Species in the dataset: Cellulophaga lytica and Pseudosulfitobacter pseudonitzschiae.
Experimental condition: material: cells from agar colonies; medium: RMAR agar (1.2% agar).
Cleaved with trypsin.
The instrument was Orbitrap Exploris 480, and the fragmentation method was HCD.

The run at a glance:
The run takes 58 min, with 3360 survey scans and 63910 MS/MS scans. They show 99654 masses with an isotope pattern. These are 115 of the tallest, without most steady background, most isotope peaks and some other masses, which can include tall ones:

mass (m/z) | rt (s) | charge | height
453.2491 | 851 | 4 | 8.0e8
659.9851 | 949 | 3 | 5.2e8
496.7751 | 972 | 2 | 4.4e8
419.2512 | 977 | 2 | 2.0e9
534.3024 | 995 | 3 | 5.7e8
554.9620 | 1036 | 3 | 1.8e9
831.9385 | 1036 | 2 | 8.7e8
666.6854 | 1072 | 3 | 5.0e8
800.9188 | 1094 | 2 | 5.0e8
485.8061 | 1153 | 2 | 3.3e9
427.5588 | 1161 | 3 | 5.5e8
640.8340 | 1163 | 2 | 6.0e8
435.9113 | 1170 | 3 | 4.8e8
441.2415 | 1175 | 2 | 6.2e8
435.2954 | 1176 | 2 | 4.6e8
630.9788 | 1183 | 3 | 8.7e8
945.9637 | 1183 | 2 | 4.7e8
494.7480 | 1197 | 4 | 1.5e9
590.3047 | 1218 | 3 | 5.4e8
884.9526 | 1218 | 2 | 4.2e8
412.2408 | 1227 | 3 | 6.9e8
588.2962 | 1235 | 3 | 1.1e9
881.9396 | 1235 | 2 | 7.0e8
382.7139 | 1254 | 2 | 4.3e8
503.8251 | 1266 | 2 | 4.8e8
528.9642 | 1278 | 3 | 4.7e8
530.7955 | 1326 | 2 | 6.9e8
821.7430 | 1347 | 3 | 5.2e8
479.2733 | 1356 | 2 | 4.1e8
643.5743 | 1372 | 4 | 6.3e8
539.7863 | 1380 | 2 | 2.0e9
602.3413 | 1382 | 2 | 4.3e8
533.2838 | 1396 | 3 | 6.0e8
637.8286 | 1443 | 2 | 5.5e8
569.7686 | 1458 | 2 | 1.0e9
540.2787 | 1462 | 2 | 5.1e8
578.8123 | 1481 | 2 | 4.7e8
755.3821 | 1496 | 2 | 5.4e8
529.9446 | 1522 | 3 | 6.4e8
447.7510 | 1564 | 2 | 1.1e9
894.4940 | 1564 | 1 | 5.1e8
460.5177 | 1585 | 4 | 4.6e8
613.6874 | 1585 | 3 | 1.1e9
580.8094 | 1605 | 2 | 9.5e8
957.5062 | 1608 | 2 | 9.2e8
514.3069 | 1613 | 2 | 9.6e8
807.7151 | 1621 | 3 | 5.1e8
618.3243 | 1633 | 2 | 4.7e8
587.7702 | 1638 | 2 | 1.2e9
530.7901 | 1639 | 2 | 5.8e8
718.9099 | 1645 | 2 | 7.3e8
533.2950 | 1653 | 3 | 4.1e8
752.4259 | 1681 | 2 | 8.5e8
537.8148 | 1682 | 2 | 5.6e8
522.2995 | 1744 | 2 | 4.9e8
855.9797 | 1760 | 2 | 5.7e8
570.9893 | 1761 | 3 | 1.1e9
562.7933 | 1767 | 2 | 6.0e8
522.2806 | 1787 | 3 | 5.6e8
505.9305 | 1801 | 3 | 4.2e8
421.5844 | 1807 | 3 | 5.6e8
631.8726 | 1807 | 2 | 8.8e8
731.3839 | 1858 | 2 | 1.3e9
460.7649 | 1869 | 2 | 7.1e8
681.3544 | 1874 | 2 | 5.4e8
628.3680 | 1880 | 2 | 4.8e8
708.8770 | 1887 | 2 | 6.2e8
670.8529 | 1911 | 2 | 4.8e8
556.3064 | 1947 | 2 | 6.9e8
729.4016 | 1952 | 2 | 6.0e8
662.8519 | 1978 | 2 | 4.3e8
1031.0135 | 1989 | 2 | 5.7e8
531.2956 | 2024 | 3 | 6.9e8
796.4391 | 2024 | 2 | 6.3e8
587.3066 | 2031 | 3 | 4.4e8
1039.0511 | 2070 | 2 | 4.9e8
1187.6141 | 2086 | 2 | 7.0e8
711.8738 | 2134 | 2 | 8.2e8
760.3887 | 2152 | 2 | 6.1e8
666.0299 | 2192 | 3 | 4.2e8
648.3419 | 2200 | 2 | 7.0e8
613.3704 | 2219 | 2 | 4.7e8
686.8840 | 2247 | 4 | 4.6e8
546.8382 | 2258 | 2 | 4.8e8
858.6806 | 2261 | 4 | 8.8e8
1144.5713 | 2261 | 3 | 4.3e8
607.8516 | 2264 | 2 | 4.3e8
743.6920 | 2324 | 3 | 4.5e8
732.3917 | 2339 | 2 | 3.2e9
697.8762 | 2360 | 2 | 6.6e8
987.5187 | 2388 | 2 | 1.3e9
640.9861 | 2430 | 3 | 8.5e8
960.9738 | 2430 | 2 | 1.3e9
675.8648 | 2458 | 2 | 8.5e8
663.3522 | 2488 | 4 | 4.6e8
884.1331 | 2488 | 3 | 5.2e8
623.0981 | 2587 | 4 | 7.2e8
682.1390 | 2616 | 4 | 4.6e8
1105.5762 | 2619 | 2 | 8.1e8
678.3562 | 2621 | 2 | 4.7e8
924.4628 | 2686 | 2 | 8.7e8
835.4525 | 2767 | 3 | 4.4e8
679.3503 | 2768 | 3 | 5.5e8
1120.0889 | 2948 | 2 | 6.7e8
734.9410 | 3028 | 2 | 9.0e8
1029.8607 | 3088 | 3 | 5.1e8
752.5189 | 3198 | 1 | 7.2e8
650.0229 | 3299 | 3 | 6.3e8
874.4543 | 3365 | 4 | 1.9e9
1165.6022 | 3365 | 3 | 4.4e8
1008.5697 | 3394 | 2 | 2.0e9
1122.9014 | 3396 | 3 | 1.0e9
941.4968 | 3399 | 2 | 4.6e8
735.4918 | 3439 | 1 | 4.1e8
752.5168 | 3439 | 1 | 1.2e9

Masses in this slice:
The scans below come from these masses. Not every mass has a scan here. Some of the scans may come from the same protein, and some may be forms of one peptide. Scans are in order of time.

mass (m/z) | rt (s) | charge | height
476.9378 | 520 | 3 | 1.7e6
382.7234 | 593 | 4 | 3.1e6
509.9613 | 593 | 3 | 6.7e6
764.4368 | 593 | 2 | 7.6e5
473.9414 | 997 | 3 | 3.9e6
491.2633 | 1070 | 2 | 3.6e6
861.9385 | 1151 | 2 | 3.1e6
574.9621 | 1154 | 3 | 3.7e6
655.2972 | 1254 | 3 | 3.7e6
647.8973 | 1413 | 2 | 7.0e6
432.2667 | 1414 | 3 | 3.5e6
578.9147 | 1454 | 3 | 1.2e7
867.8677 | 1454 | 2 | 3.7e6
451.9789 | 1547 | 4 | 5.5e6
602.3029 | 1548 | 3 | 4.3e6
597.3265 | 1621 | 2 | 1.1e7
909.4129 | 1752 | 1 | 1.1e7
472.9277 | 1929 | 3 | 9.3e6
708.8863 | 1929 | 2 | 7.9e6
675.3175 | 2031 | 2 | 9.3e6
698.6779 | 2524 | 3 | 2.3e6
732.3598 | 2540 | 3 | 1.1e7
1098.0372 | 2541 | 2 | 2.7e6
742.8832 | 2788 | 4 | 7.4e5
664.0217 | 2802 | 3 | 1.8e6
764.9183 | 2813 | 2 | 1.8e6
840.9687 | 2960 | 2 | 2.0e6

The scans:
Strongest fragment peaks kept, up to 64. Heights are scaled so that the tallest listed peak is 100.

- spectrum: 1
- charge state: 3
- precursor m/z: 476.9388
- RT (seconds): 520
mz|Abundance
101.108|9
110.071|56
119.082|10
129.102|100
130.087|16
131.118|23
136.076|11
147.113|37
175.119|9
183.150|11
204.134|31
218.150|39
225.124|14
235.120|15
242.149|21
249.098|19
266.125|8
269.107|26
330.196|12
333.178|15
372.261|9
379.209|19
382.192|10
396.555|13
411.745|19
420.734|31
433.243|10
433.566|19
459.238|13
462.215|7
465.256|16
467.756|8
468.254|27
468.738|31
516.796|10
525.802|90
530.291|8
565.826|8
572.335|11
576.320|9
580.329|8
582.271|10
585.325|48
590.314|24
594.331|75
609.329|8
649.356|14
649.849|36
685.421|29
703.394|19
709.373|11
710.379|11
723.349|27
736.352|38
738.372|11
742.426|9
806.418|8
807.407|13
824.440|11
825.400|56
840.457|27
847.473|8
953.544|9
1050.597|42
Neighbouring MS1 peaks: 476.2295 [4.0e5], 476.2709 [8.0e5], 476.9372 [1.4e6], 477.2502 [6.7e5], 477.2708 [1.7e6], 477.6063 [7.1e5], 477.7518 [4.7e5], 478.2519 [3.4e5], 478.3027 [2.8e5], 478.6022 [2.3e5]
Ion assignments: 147.113 = y1, 204.134 = y2, 333.178 = y3, 462.215 = y4, 590.314 = y5, 703.394 = y6, 840.457 = y7, 420.734 = y7(2+), 953.544 = y8, 1050.597 = y9, 525.802 = y9(2+), 594.331 = y10(2+), 396.555 = y10(3+), 242.149 = b2, 379.209 = b3, 129.102 = y1-H2O, 130.087 = y1-NH3, 516.796 = y9-H2O(2+), 585.325 = y10-H2O(2+), 649.356 = y11-H2O(2+), 649.849 = y11-NH3(2+), 225.124 = b2-NH3, 459.238 = b4-NH3, 709.373 = b6-NH3, 235.120 = int(HP), 266.125 = int(QH), 101.108 = immonium K, 110.071 = immonium H
Interpretation: IQHPIHLKEEGK, 99%

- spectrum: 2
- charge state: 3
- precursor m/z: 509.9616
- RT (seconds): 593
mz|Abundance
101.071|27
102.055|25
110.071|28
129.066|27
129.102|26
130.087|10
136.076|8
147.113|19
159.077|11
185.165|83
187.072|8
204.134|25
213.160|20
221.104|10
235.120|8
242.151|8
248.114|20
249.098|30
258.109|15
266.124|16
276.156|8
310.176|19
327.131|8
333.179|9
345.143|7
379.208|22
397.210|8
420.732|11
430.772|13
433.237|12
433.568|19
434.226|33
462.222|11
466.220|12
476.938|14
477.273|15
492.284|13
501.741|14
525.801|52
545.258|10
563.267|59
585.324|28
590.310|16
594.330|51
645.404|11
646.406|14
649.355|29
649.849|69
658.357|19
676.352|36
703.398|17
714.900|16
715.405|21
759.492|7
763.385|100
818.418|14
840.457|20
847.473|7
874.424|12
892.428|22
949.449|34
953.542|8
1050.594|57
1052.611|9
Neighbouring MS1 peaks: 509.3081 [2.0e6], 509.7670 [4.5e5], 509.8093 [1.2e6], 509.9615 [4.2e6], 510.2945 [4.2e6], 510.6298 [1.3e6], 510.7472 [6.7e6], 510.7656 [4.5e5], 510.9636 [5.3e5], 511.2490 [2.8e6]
Compared with scan 1, this peptide measures about 99.07 Da heavier. The peaks in common include that scan's y5, y6, y7, y7(2+), y8, y9, y9(2+) and y10(2+).
Ion assignments: 147.113 = y1, 204.134 = y2, 333.179 = y3, 462.222 = y4, 590.310 = y5, 703.398 = y6, 840.457 = y7, 420.732 = y7(2+), 953.542 = y8, 477.273 = y8(2+), 1050.594 = y9, 525.801 = y9(2+), 594.330 = y10(2+), 658.357 = y11(2+), 714.900 = y12(2+), 476.938 = y12(3+), 213.160 = b2, 129.102 = y1-H2O, 130.087 = y1-NH3, 585.324 = y10-H2O(2+), 649.355 = y11-H2O(2+), 649.849 = y11-NH3(2+), 185.165 = a2, 159.077 = int(EG-CO), 187.072 = int(EG), 235.120 = int(HP), 242.151 = int(IQ), 266.124 = int(QH), 379.208 = int(IQH), 101.071 = immonium Q, 102.055 = immonium E, 110.071 = immonium H, 715.405 = y12(2+) 13C
Interpretation: VIQHPIHLKEEGK, 99%
Further peaks fit a co-eluting peptide: AGESIESAEK (2+, m/z 510.75): 129.066 = b2, 258.109 = b3, 276.156 = y2, 345.143 = b4, 434.226 = y4, 563.267 = y5, 676.352 = y6, 763.385 = y7, 892.428 = y8, 949.449 = y9

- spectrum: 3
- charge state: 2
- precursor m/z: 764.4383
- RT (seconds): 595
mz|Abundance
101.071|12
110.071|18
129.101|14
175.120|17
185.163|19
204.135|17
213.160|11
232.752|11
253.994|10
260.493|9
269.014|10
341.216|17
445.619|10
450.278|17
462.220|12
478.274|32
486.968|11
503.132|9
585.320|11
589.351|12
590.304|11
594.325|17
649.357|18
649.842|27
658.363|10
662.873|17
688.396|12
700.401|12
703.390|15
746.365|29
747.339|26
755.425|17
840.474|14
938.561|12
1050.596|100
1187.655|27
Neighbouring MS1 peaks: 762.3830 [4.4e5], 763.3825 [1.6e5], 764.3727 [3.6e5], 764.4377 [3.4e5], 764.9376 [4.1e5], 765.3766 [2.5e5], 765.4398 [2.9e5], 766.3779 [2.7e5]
The same neutral mass as scan 2, in a different charge state and at about the same time. Recurring here: scan 2's y2, y4, y5, y6, y7, y9, y10(2+) and y11(2+).
Ion assignments: 204.135 = y2, 462.220 = y4, 590.304 = y5, 703.390 = y6, 840.474 = y7, 1050.596 = y9, 1187.655 = y10, 594.325 = y10(2+), 658.363 = y11(2+), 213.160 = b2, 341.216 = b3, 478.274 = b4, 938.561 = b8, 662.873 = b11(2+), 129.101 = y1-H2O, 585.320 = y10-H2O(2+), 649.357 = y11-H2O(2+), 649.842 = y11-NH3(2+), 589.351 = b10-H2O(2+), 185.163 = a2, 755.425 = p-H2O(2+), 101.071 = immonium Q, 110.071 = immonium H
Interpretation: VIQHPIHLKEEGK, 99%

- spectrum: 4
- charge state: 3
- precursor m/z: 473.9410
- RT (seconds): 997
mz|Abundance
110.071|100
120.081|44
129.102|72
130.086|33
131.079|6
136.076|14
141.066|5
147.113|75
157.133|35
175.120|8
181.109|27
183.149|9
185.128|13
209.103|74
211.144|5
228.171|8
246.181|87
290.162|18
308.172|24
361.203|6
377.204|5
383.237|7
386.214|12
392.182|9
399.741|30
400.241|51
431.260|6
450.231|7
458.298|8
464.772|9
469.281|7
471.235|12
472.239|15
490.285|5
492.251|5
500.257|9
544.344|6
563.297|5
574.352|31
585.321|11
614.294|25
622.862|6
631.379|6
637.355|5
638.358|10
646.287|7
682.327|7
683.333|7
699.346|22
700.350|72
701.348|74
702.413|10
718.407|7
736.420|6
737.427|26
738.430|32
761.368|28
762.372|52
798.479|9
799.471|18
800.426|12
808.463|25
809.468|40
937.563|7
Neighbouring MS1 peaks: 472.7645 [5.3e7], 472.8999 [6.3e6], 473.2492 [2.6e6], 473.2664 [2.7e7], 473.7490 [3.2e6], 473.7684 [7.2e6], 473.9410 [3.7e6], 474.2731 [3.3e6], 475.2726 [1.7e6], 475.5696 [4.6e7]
Ion assignments: 147.113 = y1, 431.260 = y4, 544.344 = y5, 809.468 = y7, 937.563 = y8, 469.281 = y8(2+), 574.352 = y10(2+), 383.237 = y10(3+), 631.379 = y11(2+), 637.355 = b12(2+), 129.102 = y1-H2O, 130.086 = y1-NH3, 622.862 = y11-NH3(2+), 141.066 = b2-H2O, 361.203 = b7-H2O(2+), 131.079 = a2, 110.071 = immonium H
Interpretation: GTNPIKQHLGNLK, 99%
Further peaks fit a co-eluting peptide: HAVYLDVK (2+, m/z 472.76): 209.103 = b2, 246.181 = y2, 308.172 = b3, 471.235 = b4, 699.346 = b6, 736.420 = y6

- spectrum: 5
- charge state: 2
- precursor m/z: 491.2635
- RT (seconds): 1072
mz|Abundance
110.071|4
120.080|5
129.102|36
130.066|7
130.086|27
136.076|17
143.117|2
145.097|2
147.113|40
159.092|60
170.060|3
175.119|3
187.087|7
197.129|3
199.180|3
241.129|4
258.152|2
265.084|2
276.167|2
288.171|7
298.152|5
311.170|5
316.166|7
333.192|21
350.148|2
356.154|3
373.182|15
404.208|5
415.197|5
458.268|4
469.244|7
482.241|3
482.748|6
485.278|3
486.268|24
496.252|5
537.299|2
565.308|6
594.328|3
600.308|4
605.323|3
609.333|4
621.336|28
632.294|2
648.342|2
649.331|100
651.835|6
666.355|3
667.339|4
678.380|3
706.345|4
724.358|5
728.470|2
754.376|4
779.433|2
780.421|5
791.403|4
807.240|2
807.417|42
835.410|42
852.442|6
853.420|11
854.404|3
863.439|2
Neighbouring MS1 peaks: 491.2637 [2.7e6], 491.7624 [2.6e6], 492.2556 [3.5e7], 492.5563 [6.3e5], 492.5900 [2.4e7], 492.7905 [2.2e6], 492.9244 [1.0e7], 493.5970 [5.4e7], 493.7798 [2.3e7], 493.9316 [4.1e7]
Ion assignments: 147.113 = y1, 333.192 = y2, 496.252 = y3, 609.333 = y4, 724.358 = y5, 258.152 = b2, 373.182 = b3, 486.268 = b4, 649.331 = b5, 835.410 = b6, 129.102 = y1-H2O, 130.086 = y1-NH3, 316.166 = y2-NH3, 863.439 = y6-NH3, 241.129 = b2-NH3, 356.154 = b3-NH3, 469.244 = b4-NH3, 621.336 = a5, 807.417 = a6, 482.748 = p-NH3(2+), 350.148 = int(YW), 136.076 = immonium Y, 159.092 = immonium W
Interpretation: TRDIYWK, 99%

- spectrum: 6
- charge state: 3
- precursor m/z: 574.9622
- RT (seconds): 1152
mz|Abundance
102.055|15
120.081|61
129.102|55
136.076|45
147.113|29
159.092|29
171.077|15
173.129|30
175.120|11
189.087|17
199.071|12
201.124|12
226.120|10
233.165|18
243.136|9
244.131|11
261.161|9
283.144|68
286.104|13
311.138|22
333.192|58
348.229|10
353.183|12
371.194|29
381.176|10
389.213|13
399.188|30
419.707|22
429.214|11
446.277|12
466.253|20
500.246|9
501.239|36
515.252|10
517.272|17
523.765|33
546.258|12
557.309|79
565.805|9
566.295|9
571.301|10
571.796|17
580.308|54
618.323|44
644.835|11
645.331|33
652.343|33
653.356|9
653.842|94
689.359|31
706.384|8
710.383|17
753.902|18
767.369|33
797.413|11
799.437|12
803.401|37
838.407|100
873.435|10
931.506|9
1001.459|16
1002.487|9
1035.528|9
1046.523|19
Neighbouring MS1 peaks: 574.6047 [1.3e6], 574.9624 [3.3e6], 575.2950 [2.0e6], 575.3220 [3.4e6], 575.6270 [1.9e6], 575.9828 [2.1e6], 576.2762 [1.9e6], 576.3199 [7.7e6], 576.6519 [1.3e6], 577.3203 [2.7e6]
Ion assignments: 147.113 = y1, 389.213 = y3, 517.272 = y4, 618.323 = y5, 689.359 = y6, 803.401 = y7, 466.253 = y8(2+), 1046.523 = y9, 523.765 = y9(2+), 580.308 = y10(2+), 653.842 = y11(2+), 710.383 = y12(2+), 753.902 = y13(2+), 797.413 = y14(2+), 129.102 = y1-H2O, 500.246 = y4-NH3, 515.252 = y9-NH3(2+), 571.301 = y10-H2O(2+), 571.796 = y10-NH3(2+), 644.835 = y11-H2O(2+), 645.331 = y11-NH3(2+), 199.071 = b2-H2O, 286.104 = b3-H2O, 399.188 = b4-H2O, 546.258 = b5-H2O, 102.055 = a1, 189.087 = a2, 173.129 = int(SL-CO), 201.124 = int(SL), 233.165 = int(LF-CO), 244.131 = int(DK), 261.161 = int(LF), 120.081 = immonium F
Interpretation: ESSLFLDKNATQNQK, 99%

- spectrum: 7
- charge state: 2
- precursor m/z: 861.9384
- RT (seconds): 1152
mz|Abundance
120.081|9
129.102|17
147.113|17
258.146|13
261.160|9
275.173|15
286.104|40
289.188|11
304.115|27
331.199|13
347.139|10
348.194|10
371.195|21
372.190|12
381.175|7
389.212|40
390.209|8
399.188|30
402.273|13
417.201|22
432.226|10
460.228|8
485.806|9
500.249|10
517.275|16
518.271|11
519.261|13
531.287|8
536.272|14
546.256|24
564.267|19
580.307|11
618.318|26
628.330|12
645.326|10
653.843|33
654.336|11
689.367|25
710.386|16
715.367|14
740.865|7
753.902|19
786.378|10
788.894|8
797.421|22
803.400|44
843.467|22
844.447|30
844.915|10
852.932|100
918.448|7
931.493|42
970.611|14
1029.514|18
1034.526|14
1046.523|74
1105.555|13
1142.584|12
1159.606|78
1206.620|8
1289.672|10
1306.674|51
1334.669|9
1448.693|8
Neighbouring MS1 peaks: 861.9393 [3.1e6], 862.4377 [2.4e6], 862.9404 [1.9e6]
Same neutral mass as scan 6, in a different charge state and at about the same time. The peaks in common include scan 6's y6, y7, y9, y10(2+), y11(2+), y12(2+), y13(2+) and y14(2+).
Ion assignments: 147.113 = y1, 275.173 = y2, 389.212 = y3, 517.275 = y4, 618.318 = y5, 689.367 = y6, 803.400 = y7, 931.493 = y8, 1046.523 = y9, 1159.606 = y10, 580.307 = y10(2+), 1306.674 = y11, 653.843 = y11(2+), 710.386 = y12(2+), 753.902 = y13(2+), 797.421 = y14(2+), 304.115 = b3, 417.201 = b4, 564.267 = b5, 1034.526 = b9, 1105.555 = b10, 1206.620 = b11, 1334.669 = b12, 1448.693 = b13, 788.894 = b14(2+), 129.102 = y1-H2O, 258.146 = y2-NH3, 372.190 = y3-NH3, 500.249 = y4-NH3, 786.378 = y7-NH3, 1029.514 = y9-NH3, 1142.584 = y10-NH3, 1289.672 = y11-NH3, 645.326 = y11-NH3(2+), 286.104 = b3-H2O, 399.188 = b4-H2O, 546.256 = b5-H2O, 536.272 = a5, 852.932 = p-H2O(2+), 261.160 = int(LF), 348.194 = int(SLF), 120.081 = immonium F
Interpretation: ESSLFLDKNATQNQK, 99%

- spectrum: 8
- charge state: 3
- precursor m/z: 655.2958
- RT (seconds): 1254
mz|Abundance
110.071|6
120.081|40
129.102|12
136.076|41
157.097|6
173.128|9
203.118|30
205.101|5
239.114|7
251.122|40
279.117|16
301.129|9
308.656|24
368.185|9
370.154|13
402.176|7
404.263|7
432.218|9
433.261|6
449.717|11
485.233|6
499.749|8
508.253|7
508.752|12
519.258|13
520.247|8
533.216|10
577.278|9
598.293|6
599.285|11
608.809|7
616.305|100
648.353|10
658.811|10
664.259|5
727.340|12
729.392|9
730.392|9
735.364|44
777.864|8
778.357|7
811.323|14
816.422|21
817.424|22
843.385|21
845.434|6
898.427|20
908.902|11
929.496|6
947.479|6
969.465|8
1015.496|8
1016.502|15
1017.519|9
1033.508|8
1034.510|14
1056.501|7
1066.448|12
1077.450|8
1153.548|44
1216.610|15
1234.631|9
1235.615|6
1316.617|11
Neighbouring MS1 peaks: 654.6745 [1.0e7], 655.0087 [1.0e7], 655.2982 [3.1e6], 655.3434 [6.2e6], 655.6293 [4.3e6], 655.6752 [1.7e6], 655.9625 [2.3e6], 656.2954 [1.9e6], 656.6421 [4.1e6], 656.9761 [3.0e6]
Ion assignments: 404.263 = y3, 735.364 = y6, 368.185 = y6(2+), 898.427 = y7, 449.717 = y7(2+), 969.465 = y8, 485.233 = y8(2+), 1056.501 = y9, 1153.548 = y10, 577.278 = y10(2+), 1316.617 = y11, 658.811 = y11(2+), 727.340 = y12(2+), 777.864 = y13(2+), 843.385 = y14(2+), 908.902 = y15(2+), 279.117 = b2, 811.323 = b6, 1066.448 = b9, 129.102 = y1-H2O, 251.122 = a2, 239.114 = int(TH), 301.129 = int(HY), 370.154 = int(MTH), 402.176 = int(THY), 533.216 = int(MTHY), 110.071 = immonium H, 120.081 = immonium F, 136.076 = immonium Y
Interpretation: FMMTHYPSAYSEDRTK, 99%

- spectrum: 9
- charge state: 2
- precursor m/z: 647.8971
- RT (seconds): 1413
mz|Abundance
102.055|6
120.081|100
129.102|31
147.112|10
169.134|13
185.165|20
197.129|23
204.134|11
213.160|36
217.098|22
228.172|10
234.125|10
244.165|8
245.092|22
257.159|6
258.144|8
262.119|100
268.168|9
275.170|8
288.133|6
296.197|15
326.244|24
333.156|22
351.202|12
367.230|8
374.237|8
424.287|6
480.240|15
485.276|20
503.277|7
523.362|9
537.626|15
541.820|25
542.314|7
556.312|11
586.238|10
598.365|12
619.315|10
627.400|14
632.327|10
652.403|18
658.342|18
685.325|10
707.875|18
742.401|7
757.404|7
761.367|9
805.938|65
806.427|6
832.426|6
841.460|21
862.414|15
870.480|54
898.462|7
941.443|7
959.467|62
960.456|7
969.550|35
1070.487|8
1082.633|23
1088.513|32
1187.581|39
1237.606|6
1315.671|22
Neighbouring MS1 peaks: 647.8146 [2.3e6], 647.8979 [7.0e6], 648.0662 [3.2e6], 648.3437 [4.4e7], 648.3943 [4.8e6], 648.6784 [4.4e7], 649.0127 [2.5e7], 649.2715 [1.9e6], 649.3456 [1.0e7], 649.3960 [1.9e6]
Ion assignments: 147.112 = y1, 244.165 = y2, 627.400 = y5, 870.480 = y8, 969.550 = y9, 485.276 = y9(2+), 1082.633 = y10, 541.820 = y10(2+), 598.365 = y11(2+), 213.160 = b2, 326.244 = b3, 129.102 = y1-H2O, 185.165 = a2
Interpretation: VLLVGADIRNPK, 99%
Further peaks fit a co-eluting peptide: FNAPVVKVEPTEEEVQK (3+, m/z 648.35): 262.119 = b2, 275.170 = y2, 333.156 = b3, 374.237 = y3, 632.327 = y5, 761.367 = y6, 862.414 = y7, 959.467 = y8, 1088.513 = y9, 1187.581 = y10, 1315.671 = y11

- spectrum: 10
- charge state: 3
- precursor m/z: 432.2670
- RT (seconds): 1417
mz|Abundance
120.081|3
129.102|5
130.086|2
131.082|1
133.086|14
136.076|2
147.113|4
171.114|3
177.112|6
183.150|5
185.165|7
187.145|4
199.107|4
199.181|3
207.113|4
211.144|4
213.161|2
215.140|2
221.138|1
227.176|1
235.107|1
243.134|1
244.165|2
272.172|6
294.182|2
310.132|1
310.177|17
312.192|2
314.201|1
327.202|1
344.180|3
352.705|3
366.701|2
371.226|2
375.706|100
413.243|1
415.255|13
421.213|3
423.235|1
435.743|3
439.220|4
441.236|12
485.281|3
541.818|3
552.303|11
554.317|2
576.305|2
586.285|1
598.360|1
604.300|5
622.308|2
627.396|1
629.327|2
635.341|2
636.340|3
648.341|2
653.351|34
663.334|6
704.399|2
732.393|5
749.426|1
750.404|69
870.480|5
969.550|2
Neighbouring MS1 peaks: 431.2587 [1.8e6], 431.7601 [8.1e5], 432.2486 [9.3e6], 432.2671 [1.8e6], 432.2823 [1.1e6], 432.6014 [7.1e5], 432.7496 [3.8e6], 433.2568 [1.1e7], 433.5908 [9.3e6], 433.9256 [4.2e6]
The same neutral mass as scan 9, in a different charge state and at about the same time. Recurring here: that scan's y1, y2, y5, y8, y9, y9(2+), y10(2+) and y11(2+).
Ion assignments: 147.113 = y1, 244.165 = y2, 627.396 = y5, 314.201 = y5(2+), 870.480 = y8, 435.743 = y8(2+), 969.550 = y9, 485.281 = y9(2+), 541.818 = y10(2+), 598.360 = y11(2+), 213.161 = b2, 129.102 = y1-H2O, 130.086 = y1-NH3, 185.165 = a2
Interpretation: VLLVGADIRNPK, 90%
Further peaks fit a co-eluting peptide: IPTLEYK (2+, m/z 432.25): 211.144 = b2, 310.177 = y2, 312.192 = b3, 439.220 = y3, 552.303 = y4, 554.317 = b5, 653.351 = y5, 750.404 = y6

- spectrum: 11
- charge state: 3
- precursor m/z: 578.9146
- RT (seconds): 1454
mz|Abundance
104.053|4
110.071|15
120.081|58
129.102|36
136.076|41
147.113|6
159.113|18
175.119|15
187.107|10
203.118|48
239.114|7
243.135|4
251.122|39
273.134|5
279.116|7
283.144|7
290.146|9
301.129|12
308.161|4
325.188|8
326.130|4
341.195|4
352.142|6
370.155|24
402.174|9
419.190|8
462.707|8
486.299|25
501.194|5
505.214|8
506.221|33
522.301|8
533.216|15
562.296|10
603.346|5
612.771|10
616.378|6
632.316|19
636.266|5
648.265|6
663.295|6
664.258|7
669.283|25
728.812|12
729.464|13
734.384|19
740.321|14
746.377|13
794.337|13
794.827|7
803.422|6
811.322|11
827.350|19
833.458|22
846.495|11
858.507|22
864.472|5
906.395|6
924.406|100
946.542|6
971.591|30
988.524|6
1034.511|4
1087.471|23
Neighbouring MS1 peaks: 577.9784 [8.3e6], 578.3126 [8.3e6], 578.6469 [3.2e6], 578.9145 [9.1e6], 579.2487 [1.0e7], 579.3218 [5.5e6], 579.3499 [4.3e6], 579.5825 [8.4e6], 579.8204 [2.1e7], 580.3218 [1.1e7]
Compared with scan 8, the neutral mass is about 229.14 Da lighter. The peaks in common include that scan's b2 and b6. Shifted by that mass: that scan's y3 to 175.119 (y1 here), y6 to 506.221 (y4 here), y7 to 669.283 (y5 here), y8 to 740.321 (y6 here), y9 to 827.350 (y7 here).
Ion assignments: 175.119 = y1, 290.146 = y2, 419.190 = y3, 506.221 = y4, 669.283 = y5, 740.321 = y6, 827.350 = y7, 924.406 = y8, 462.707 = y8(2+), 1087.471 = y9, 612.771 = y10(2+), 663.295 = y11(2+), 728.812 = y12(2+), 794.337 = y13(2+), 279.116 = b2, 648.265 = b5, 811.322 = b6, 906.395 = y8-H2O, 251.122 = a2, 239.114 = int(TH), 273.134 = int(HY-CO), 301.129 = int(HY), 352.142 = int(MTH-H2O), 370.155 = int(MTH), 501.194 = int(MMTH), 533.216 = int(MTHY), 104.053 = immonium M, 110.071 = immonium H, 120.081 = immonium F, 136.076 = immonium Y
Interpretation: FMMTHYPSAYSEDR, 99%

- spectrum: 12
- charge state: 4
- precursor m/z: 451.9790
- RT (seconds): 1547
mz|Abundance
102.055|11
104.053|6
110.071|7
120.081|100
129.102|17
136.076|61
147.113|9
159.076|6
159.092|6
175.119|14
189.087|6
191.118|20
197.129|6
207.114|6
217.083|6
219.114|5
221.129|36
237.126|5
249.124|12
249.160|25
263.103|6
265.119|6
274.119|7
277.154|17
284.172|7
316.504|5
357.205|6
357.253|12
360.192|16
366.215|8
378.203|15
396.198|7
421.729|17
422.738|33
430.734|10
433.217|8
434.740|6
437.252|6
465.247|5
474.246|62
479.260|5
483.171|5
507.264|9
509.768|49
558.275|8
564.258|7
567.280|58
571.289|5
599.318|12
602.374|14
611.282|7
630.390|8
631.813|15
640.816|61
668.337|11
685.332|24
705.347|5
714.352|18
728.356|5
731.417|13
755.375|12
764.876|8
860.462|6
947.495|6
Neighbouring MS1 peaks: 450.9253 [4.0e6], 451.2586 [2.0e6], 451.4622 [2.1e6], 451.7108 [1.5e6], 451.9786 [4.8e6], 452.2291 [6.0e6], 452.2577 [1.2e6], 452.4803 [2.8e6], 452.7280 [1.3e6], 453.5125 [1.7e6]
Ion assignments: 175.119 = y1, 602.374 = y5, 731.417 = y6, 366.215 = y6(2+), 860.462 = y7, 430.734 = y7(2+), 947.495 = y8, 474.246 = y8(2+), 316.504 = y8(3+), 509.768 = y9(2+), 567.280 = y10(2+), 640.816 = y11(2+), 714.352 = y12(2+), 764.876 = y13(2+), 277.154 = b2, 378.203 = b3, 357.205 = y6-H2O(2+), 421.729 = y7-H2O(2+), 465.247 = y8-H2O(2+), 558.275 = y10-H2O(2+), 631.813 = y11-H2O(2+), 705.347 = y12-H2O(2+), 360.192 = b3-H2O, 507.264 = b4-H2O, 249.160 = a2, 159.076 = int(AS), 189.087 = int(SE-CO), 217.083 = int(SE), 221.129 = int(TF-CO), 237.126 = int(YT-CO), 249.124 = int(TF), 263.103 = int(FD), 265.119 = int(YT), 102.055 = immonium E, 120.081 = immonium F, 136.076 = immonium Y
Interpretation: LYTFFDASEEKGNKR, 99%

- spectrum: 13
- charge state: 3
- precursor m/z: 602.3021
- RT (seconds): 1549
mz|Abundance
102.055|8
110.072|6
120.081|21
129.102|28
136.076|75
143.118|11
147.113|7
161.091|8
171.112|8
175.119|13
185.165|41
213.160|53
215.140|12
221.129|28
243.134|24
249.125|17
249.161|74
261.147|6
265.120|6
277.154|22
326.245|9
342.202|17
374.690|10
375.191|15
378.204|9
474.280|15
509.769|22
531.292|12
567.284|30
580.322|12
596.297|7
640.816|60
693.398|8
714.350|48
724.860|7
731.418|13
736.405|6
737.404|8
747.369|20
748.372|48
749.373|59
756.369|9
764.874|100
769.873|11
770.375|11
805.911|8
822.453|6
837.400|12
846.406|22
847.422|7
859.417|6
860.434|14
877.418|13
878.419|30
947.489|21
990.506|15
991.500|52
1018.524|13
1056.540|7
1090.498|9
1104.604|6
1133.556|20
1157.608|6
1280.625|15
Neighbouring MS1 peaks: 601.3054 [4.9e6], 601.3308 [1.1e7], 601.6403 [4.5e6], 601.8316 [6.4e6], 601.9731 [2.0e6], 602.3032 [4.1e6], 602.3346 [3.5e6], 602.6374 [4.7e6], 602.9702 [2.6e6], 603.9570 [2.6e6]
Same neutral mass as scan 12, in a different charge state and at about the same time. The peaks in common include that scan's y1, y6, y8, y9(2+), y10(2+), y11(2+), y12(2+) and y13(2+).
Ion assignments: 175.119 = y1, 474.280 = y4, 731.418 = y6, 947.489 = y8, 1018.524 = y9, 509.769 = y9(2+), 1133.556 = y10, 567.284 = y10(2+), 1280.625 = y11, 640.816 = y11(2+), 714.350 = y12(2+), 764.874 = y13(2+), 846.406 = y14(2+), 277.154 = b2, 378.204 = b3, 756.369 = y13-NH3(2+), 837.400 = y14-H2O(2+), 249.161 = a2, 596.297 = p-H2O(3+), 221.129 = int(TF-CO), 249.125 = int(TF), 265.120 = int(YT), 102.055 = immonium E, 120.081 = immonium F, 136.076 = immonium Y
Interpretation: LYTFFDASEEKGNKR, 99%

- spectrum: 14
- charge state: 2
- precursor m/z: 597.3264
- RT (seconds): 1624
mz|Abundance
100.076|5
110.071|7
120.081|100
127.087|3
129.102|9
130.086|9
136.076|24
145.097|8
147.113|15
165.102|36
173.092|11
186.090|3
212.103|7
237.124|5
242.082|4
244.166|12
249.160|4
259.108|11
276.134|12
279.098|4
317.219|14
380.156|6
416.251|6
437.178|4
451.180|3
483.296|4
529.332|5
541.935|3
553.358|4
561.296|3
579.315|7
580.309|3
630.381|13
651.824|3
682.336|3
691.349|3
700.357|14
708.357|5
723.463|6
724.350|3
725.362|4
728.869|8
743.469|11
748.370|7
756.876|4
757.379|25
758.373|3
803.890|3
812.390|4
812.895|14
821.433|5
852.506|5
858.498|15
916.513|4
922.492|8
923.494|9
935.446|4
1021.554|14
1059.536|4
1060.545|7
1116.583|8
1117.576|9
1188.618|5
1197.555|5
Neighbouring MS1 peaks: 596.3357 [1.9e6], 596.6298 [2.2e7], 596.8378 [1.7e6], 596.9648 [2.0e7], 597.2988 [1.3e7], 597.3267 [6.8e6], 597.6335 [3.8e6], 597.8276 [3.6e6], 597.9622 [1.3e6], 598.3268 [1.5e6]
Ion assignments: 147.113 = y1, 244.166 = y2, 416.251 = y4, 529.332 = y5, 630.381 = y6, 743.469 = y7, 858.498 = y8, 1021.554 = y9, 173.092 = b2, 451.180 = b4, 129.102 = y1-H2O, 130.086 = y1-NH3, 145.097 = a2, 136.076 = immonium Y
Interpretation: ATYDLTITAPK, 99%

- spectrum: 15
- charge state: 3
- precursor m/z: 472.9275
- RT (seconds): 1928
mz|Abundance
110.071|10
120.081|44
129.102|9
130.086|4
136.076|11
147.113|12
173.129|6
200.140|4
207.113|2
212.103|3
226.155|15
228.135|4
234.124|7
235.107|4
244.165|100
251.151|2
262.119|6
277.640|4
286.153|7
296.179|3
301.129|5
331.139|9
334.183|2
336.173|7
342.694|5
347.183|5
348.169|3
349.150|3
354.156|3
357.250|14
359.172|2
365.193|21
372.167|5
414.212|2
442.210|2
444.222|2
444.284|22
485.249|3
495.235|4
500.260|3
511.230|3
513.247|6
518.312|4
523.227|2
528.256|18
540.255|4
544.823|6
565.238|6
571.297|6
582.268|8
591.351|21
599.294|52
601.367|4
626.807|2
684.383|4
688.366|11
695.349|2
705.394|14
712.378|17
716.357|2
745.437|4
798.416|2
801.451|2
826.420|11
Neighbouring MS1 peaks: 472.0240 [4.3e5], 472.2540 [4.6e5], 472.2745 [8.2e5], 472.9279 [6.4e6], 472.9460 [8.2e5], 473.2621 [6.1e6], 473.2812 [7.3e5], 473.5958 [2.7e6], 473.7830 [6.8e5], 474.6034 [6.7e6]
Ion assignments: 147.113 = y1, 244.165 = y2, 357.250 = y3, 444.284 = y4, 591.351 = y5, 296.179 = y5(2+), 705.394 = y6, 228.135 = b2, 365.193 = b3, 528.256 = b4, 599.294 = b5, 712.378 = b6, 826.420 = b7, 129.102 = y1-H2O, 130.086 = y1-NH3, 226.155 = y2-H2O, 688.366 = y6-NH3, 801.451 = y7-NH3, 347.183 = b3-H2O, 348.169 = b3-NH3, 511.230 = b4-NH3, 582.268 = b5-NH3, 695.349 = b6-NH3, 200.140 = a2, 500.260 = a4, 571.297 = a5, 684.383 = a6, 207.113 = int(YA-CO), 234.124 = int(NF-CO), 235.107 = int(YA), 251.151 = int(LH), 262.119 = int(NF), 301.129 = int(HY), 331.139 = int(NFS-H2O), 349.150 = int(NFS), 372.167 = int(HYA), 414.212 = int(LHY), 485.249 = int(LHYA), 110.071 = immonium H, 120.081 = immonium F, 136.076 = immonium Y
Interpretation: NLHYALNFSIPK, 99%

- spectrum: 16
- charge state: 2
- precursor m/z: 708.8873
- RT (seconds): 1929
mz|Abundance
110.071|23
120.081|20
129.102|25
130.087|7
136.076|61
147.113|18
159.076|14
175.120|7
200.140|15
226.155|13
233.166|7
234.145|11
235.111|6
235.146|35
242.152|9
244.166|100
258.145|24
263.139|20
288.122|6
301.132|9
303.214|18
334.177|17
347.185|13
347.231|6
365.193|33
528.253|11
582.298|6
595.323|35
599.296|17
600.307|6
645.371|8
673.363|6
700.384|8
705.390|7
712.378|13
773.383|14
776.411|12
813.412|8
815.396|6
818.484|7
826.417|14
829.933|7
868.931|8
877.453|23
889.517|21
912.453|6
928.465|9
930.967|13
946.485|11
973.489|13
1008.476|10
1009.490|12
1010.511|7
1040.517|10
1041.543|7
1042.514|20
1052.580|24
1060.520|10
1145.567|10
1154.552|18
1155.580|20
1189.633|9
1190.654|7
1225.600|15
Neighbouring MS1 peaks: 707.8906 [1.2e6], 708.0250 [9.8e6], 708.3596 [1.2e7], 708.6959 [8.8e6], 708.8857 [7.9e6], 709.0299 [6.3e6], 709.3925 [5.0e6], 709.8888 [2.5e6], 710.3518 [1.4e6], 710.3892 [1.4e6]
The same neutral mass as scan 15, at another charge and at about the same time. The peaks in common include that scan's b3, b4, b5, b6, b7, y1, y2 and y6.
Ion assignments: 147.113 = y1, 244.166 = y2, 705.390 = y6, 818.484 = y7, 889.517 = y8, 1052.580 = y9, 1189.633 = y10, 595.323 = y10(2+), 365.193 = b3, 528.253 = b4, 599.296 = b5, 712.378 = b6, 826.417 = b7, 973.489 = b8, 1060.520 = b9, 129.102 = y1-H2O, 130.087 = y1-NH3, 226.155 = y2-H2O, 347.185 = b3-H2O, 1042.514 = b9-H2O, 1155.580 = b10-H2O, 200.140 = a2, 700.384 = p-NH3(2+), 301.132 = int(HY), 110.071 = immonium H, 120.081 = immonium F, 136.076 = immonium Y
Interpretation: NLHYALNFSIPK, 99%

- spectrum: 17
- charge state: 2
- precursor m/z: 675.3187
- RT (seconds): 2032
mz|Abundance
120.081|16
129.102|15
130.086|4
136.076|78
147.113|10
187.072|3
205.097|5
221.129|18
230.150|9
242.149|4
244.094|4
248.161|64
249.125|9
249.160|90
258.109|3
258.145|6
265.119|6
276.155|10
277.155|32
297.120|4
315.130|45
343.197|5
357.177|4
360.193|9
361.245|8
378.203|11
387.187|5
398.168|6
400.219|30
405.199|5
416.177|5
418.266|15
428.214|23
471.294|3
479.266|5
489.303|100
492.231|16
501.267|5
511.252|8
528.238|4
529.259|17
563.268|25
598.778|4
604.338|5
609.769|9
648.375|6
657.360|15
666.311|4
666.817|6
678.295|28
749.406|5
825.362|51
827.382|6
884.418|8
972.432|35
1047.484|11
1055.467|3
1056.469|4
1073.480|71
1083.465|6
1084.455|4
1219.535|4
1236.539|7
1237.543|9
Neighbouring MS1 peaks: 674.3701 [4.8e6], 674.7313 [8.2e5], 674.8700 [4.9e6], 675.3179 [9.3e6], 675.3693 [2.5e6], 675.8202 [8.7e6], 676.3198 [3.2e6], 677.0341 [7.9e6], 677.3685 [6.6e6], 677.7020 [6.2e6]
Compared with scan 13, this peptide measures about 455.26 Da lighter. The peaks in common include that scan's b2 and b3. Shifted by that mass: that scan's y6 to 276.155 (y2 here), y8 to 492.231 (y4 here), y9 to 563.268 (y5 here), y10 to 678.295 (y6 here), y11 to 825.362 (y7 here).
Ion assignments: 147.113 = y1, 276.155 = y2, 405.199 = y3, 492.231 = y4, 563.268 = y5, 678.295 = y6, 825.362 = y7, 972.432 = y8, 1073.480 = y9, 1236.539 = y10, 277.155 = b2, 378.203 = b3, 129.102 = y1-H2O, 130.086 = y1-NH3, 258.145 = y2-H2O, 387.187 = y3-H2O, 1055.467 = y9-H2O, 528.238 = y9-H2O(2+), 609.769 = y10-H2O(2+), 360.193 = b3-H2O, 1056.469 = b9-H2O, 249.160 = a2, 666.311 = p-H2O(2+), 187.072 = int(DA), 221.129 = int(TF-CO), 249.125 = int(TF), 265.119 = int(YT), 120.081 = immonium F, 136.076 = immonium Y, 666.817 = p-H2O(2+) 13C, 1237.543 = y10 13C
Interpretation: LYTFFDASEEK, 99%

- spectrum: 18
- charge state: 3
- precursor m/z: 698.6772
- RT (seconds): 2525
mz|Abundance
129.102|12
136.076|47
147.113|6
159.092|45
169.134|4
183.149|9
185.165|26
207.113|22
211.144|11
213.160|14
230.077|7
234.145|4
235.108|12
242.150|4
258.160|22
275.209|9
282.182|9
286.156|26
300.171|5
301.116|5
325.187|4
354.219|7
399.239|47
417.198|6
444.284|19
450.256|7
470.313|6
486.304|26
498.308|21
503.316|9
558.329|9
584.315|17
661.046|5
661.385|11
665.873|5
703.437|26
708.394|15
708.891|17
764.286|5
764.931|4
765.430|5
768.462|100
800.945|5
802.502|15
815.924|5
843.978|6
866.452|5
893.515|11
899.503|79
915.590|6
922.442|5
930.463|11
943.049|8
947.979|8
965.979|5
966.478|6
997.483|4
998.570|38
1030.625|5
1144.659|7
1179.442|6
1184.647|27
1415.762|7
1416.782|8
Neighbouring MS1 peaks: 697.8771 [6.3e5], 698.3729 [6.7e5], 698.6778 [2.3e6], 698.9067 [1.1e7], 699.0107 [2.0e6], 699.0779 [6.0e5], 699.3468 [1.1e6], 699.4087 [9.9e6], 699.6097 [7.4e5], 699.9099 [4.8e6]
Ion assignments: 147.113 = y1, 275.209 = y2, 503.316 = y4, 703.437 = y6, 802.502 = y7, 915.590 = y8, 1030.625 = y9, 1144.659 = y10, 665.873 = y11(2+), 815.924 = y14(2+), 930.463 = y16(2+), 965.979 = y17(2+), 235.108 = b2, 764.286 = b7, 1179.442 = b10, 129.102 = y1-H2O, 207.113 = a2, 301.116 = int(AND), 136.076 = immonium Y, 159.092 = immonium W, 966.478 = y17(2+) 13C
Interpretation: YANDNADWNDLVSILDKK, 99%

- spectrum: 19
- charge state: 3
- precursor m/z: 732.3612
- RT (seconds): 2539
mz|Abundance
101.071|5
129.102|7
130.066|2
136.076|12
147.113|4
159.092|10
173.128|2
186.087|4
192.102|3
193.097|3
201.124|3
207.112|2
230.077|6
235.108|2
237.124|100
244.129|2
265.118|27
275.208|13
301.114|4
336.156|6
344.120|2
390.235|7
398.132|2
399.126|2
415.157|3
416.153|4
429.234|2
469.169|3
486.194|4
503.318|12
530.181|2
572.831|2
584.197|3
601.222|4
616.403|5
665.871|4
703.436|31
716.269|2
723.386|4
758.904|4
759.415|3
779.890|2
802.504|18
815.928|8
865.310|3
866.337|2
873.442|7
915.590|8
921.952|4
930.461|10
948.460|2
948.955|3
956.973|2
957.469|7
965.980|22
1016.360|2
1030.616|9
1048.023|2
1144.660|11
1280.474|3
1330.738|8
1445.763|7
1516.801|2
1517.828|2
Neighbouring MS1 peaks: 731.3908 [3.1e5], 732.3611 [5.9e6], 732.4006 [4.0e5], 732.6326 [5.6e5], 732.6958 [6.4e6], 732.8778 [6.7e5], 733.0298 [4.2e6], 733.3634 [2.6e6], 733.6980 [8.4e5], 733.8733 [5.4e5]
Compared with scan 18, this peptide measures about 101.05 Da heavier. Shared peaks include scan 18's y7, y8, y9, y10, y11(2+), y14(2+), y16(2+) and y17(2+). Shifted by that mass: scan 18's b2 to 336.156 (b3 here), b10 to 1280.474 (b11 here).
Ion assignments: 147.113 = y1, 275.208 = y2, 390.235 = y3, 503.318 = y4, 616.403 = y5, 703.436 = y6, 802.504 = y7, 915.590 = y8, 1030.616 = y9, 1144.660 = y10, 572.831 = y10(2+), 1330.738 = y11, 665.871 = y11(2+), 1445.763 = y12, 723.386 = y12(2+), 1516.801 = y13, 758.904 = y13(2+), 815.928 = y14(2+), 873.442 = y15(2+), 930.461 = y16(2+), 965.980 = y17(2+), 265.118 = b2, 336.156 = b3, 1280.474 = b11, 129.102 = y1-H2O, 921.952 = y16-NH3(2+), 956.973 = y17-H2O(2+), 957.469 = y17-NH3(2+), 237.124 = a2, 173.128 = int(SI-CO), 186.087 = int(AN), 201.124 = int(SI), 207.112 = int(YA-CO), 230.077 = int(ND), 235.108 = int(YA), 244.129 = int(DK), 301.114 = int(AND), 344.120 = int(NDN), 415.157 = int(ANDN), 429.234 = int(SILD), 136.076 = immonium Y, 159.092 = immonium W
Interpretation: TYANDNADWNDLVSILDKK, 99%

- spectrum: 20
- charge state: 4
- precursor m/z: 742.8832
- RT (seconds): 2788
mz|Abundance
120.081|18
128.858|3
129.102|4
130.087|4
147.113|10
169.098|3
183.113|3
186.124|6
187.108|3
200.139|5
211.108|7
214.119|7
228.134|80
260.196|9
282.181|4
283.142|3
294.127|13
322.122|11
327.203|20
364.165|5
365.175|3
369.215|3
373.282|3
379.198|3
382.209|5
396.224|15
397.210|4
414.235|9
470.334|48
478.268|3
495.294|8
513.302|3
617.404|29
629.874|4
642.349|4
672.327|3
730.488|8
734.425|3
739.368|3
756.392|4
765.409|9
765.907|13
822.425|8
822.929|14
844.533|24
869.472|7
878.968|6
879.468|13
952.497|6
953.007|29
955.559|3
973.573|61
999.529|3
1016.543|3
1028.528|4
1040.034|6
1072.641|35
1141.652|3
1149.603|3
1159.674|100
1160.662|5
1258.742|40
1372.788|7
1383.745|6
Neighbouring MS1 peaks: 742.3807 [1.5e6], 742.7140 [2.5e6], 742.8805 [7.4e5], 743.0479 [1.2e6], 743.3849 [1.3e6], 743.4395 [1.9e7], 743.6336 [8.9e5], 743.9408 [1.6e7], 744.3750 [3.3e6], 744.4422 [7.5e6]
Ion assignments: 147.113 = y1, 260.196 = y2, 822.425 = y14(2+), 1028.528 = y18(2+), 169.098 = b2, 282.181 = b3, 672.327 = b6, 129.102 = y1-H2O, 130.087 = y1-NH3, 120.081 = immonium F, 822.929 = y14(2+) 13C
Interpretation: APIMMQQLEAVLGKDAFKEGMQEYIK, 90%
Further peaks fit a co-eluting peptide: INVSVENIFPLIK (2+, m/z 743.44): 228.134 = b2, 327.203 = b3, 373.282 = y3, 414.235 = b4, 470.334 = y4, 513.302 = b5, 617.404 = y5, 642.349 = b6, 730.488 = y6, 756.392 = b7, 844.533 = y7, 869.472 = b8, 973.573 = y8, 1016.543 = b9, 1072.641 = y9, 1159.674 = y10, 1258.742 = y11, 1372.788 = y12

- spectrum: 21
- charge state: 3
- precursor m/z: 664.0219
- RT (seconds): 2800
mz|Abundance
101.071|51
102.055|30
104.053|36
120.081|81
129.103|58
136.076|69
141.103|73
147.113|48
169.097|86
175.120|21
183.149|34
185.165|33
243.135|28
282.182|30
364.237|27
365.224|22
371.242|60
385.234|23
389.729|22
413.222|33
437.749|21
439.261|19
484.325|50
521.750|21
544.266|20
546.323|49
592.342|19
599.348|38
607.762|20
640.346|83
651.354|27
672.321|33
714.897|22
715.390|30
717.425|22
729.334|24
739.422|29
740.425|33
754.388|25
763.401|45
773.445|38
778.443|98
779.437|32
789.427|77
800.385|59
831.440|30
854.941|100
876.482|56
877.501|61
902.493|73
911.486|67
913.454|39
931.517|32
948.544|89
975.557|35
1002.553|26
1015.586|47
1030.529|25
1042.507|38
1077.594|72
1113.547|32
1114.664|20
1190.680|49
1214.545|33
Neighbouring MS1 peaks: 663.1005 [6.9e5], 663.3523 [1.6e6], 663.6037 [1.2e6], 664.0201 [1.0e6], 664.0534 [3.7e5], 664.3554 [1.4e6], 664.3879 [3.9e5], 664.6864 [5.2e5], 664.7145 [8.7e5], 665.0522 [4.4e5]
Compared with scan 20, this peptide measures about 978.46 Da lighter. Shared peaks include scan 20's b2, b3, b6 and y1.
Ion assignments: 147.113 = y1, 365.224 = y3, 778.443 = y7, 389.729 = y7(2+), 439.261 = y8(2+), 948.544 = y9, 1077.594 = y10, 1190.680 = y11, 789.427 = y14(2+), 854.941 = y15(2+), 911.486 = y16(2+), 640.346 = y17(3+), 169.097 = b2, 282.182 = b3, 413.222 = b4, 544.266 = b5, 672.321 = b6, 800.385 = b7, 913.454 = b8, 1042.507 = b9, 1113.547 = b10, 129.103 = y1-H2O, 931.517 = y9-NH3, 651.354 = y12-NH3(2+), 714.897 = y13-H2O(2+), 715.390 = y13-NH3(2+), 902.493 = y16-H2O(2+), 141.103 = a2, 243.135 = int(LE), 101.071 = immonium Q, 102.055 = immonium E, 104.053 = immonium M, 120.081 = immonium F
Interpretation: APIMMQQLEAVLGKDAFK, 98%

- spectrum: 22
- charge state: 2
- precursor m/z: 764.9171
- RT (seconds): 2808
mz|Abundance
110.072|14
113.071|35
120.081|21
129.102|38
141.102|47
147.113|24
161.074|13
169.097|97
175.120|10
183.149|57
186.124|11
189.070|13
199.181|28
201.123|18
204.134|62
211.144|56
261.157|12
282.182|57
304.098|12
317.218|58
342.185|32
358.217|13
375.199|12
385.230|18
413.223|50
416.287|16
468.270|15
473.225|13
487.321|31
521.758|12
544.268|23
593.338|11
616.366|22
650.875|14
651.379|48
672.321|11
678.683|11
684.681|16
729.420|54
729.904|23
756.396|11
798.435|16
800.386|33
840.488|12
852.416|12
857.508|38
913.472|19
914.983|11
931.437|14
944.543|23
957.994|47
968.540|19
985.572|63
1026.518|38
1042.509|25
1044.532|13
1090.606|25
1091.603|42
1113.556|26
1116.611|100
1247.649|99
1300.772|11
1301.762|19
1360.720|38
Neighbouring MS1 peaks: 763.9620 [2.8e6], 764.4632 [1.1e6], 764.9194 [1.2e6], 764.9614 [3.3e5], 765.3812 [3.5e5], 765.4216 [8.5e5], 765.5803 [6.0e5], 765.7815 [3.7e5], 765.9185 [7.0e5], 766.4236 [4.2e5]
Against scan 21, the neutral mass is about 461.22 Da lighter. The peaks in common include scan 21's b4, b5, b6, b7, b8, b9, b10 and y1. Shifted by that mass: scan 21's y7 to 317.218 (y3 here), y9 to 487.321 (y5 here), y10 to 616.366 (y6 here).
Ion assignments: 147.113 = y1, 204.134 = y2, 317.218 = y3, 416.287 = y4, 487.321 = y5, 616.366 = y6, 857.508 = y8, 985.572 = y9, 1116.611 = y10, 1247.649 = y11, 1360.720 = y12, 169.097 = b2, 282.182 = b3, 413.223 = b4, 544.268 = b5, 672.321 = b6, 800.386 = b7, 913.472 = b8, 1042.509 = b9, 1113.556 = b10, 129.102 = y1-H2O, 186.124 = y2-H2O, 840.488 = y8-NH3, 968.540 = y9-NH3, 141.102 = a2, 385.230 = a4, 756.396 = p-NH3(2+), 183.149 = int(PI-CO), 211.144 = int(PI), 342.185 = int(PIM), 473.225 = int(PIMM)
Interpretation: APIMMQQLEAVLGK, 95%

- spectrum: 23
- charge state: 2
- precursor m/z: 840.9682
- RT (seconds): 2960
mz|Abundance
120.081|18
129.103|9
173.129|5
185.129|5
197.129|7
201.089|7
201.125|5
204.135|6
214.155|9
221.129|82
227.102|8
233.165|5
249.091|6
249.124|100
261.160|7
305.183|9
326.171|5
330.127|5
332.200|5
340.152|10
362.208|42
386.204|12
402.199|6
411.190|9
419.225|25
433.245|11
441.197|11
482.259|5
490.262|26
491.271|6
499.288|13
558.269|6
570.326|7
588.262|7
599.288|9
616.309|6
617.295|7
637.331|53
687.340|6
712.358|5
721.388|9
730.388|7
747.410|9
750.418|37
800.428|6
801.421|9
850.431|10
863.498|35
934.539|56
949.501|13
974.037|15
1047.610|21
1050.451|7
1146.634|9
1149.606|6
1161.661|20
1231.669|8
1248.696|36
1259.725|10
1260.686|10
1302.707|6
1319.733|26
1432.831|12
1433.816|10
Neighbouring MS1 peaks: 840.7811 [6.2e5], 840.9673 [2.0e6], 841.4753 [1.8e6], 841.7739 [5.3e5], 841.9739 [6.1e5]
Ion assignments: 204.135 = y2, 305.183 = y3, 419.225 = y4, 490.262 = y5, 637.331 = y6, 750.418 = y7, 863.498 = y8, 934.539 = y9, 1047.610 = y10, 1161.661 = y11, 1248.696 = y12, 1319.733 = y13, 1432.831 = y14, 249.124 = b2, 362.208 = b3, 433.245 = b4, 747.410 = b7, 129.103 = y1-H2O, 402.199 = y4-NH3, 1231.669 = y12-NH3, 1302.707 = y13-NH3, 616.309 = b6-H2O, 617.295 = b6-NH3, 800.428 = b8-H2O, 801.421 = b8-NH3, 221.129 = a2, 185.129 = int(LA), 233.165 = int(FL-CO), 261.160 = int(FL), 332.200 = int(FLA), 386.204 = int(LASN), 120.081 = immonium F
Interpretation: TFLASNLALIFANTGK, 99%

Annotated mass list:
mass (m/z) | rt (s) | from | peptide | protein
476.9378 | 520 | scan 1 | IQHPIHLKEEGK | non-specific protein-tyrosine kinase (F0R9W6)
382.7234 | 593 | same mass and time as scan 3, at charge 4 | VIQHPIHLKEEGK | non-specific protein-tyrosine kinase (F0R9W6)
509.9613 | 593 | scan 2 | VIQHPIHLKEEGK | non-specific protein-tyrosine kinase (F0R9W6)
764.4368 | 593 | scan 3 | VIQHPIHLKEEGK | non-specific protein-tyrosine kinase (F0R9W6)
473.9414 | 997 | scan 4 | GTNPIKQHLGNLK | Aminopeptidase N (F0RD02)
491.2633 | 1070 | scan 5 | TRDIYWK | Aminopeptidase N (F0RD02)
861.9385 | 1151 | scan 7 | ESSLFLDKNATQNQK | Aminopeptidase N (F0RD02)
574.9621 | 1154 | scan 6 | ESSLFLDKNATQNQK | Aminopeptidase N (F0RD02)
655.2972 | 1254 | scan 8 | FMMTHYPSAYSEDRTK | Aminopeptidase N (F0RD02)
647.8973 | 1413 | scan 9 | VLLVGADIRNPK | non-specific protein-tyrosine kinase (F0R9W6)
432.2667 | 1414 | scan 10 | VLLVGADIRNPK | non-specific protein-tyrosine kinase (F0R9W6)
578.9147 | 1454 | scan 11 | FMMTHYPSAYSEDR | Aminopeptidase N (F0RD02)
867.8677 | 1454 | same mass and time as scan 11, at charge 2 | FMMTHYPSAYSEDR | Aminopeptidase N (F0RD02)
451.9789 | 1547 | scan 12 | LYTFFDASEEKGNKR | non-specific protein-tyrosine kinase (F0R9W6)
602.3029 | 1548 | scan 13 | LYTFFDASEEKGNKR | non-specific protein-tyrosine kinase (F0R9W6)
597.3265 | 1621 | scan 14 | ATYDLTITAPK | Aminopeptidase N (F0RD02)
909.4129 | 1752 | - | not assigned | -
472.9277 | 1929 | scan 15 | NLHYALNFSIPK | Aminopeptidase N (F0RD02)
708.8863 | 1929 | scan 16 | NLHYALNFSIPK | Aminopeptidase N (F0RD02)
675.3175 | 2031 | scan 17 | LYTFFDASEEK | non-specific protein-tyrosine kinase (F0R9W6)
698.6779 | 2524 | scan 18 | YANDNADWNDLVSILDKK | Aminopeptidase N (F0RD02)
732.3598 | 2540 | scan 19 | TYANDNADWNDLVSILDKK | Aminopeptidase N (F0RD02)
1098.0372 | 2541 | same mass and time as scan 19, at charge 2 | TYANDNADWNDLVSILDKK | Aminopeptidase N (F0RD02)
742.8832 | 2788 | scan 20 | APIMMQQLEAVLGKDAFKEGMQEYIK | Aminopeptidase N (F0RD02)
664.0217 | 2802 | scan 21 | APIMMQQLEAVLGKDAFK | Aminopeptidase N (F0RD02)
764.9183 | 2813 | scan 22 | APIMMQQLEAVLGK | Aminopeptidase N (F0RD02)
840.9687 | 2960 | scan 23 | TFLASNLALIFANTGK | non-specific protein-tyrosine kinase (F0R9W6)

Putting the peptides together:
- Scans 1, 2, 3, 9, 10, 12, 13, 17 and 23: 6 peptides of non-specific protein-tyrosine kinase (Celly_2644, F0R9W6). These scans cover residues 588-603, 605-631 and 732-744 of its 783 residues.
- Scans 4, 5, 6, 7, 8, 11, 14, 15, 16, 18, 19, 20, 21 and 22: 12 peptides of Aminopeptidase N (Celly_0857, F0RD02). These scans cover residues 46-57, 165-175, 295-309, 365-393, 407-451 and 616-622 of its 853 residues.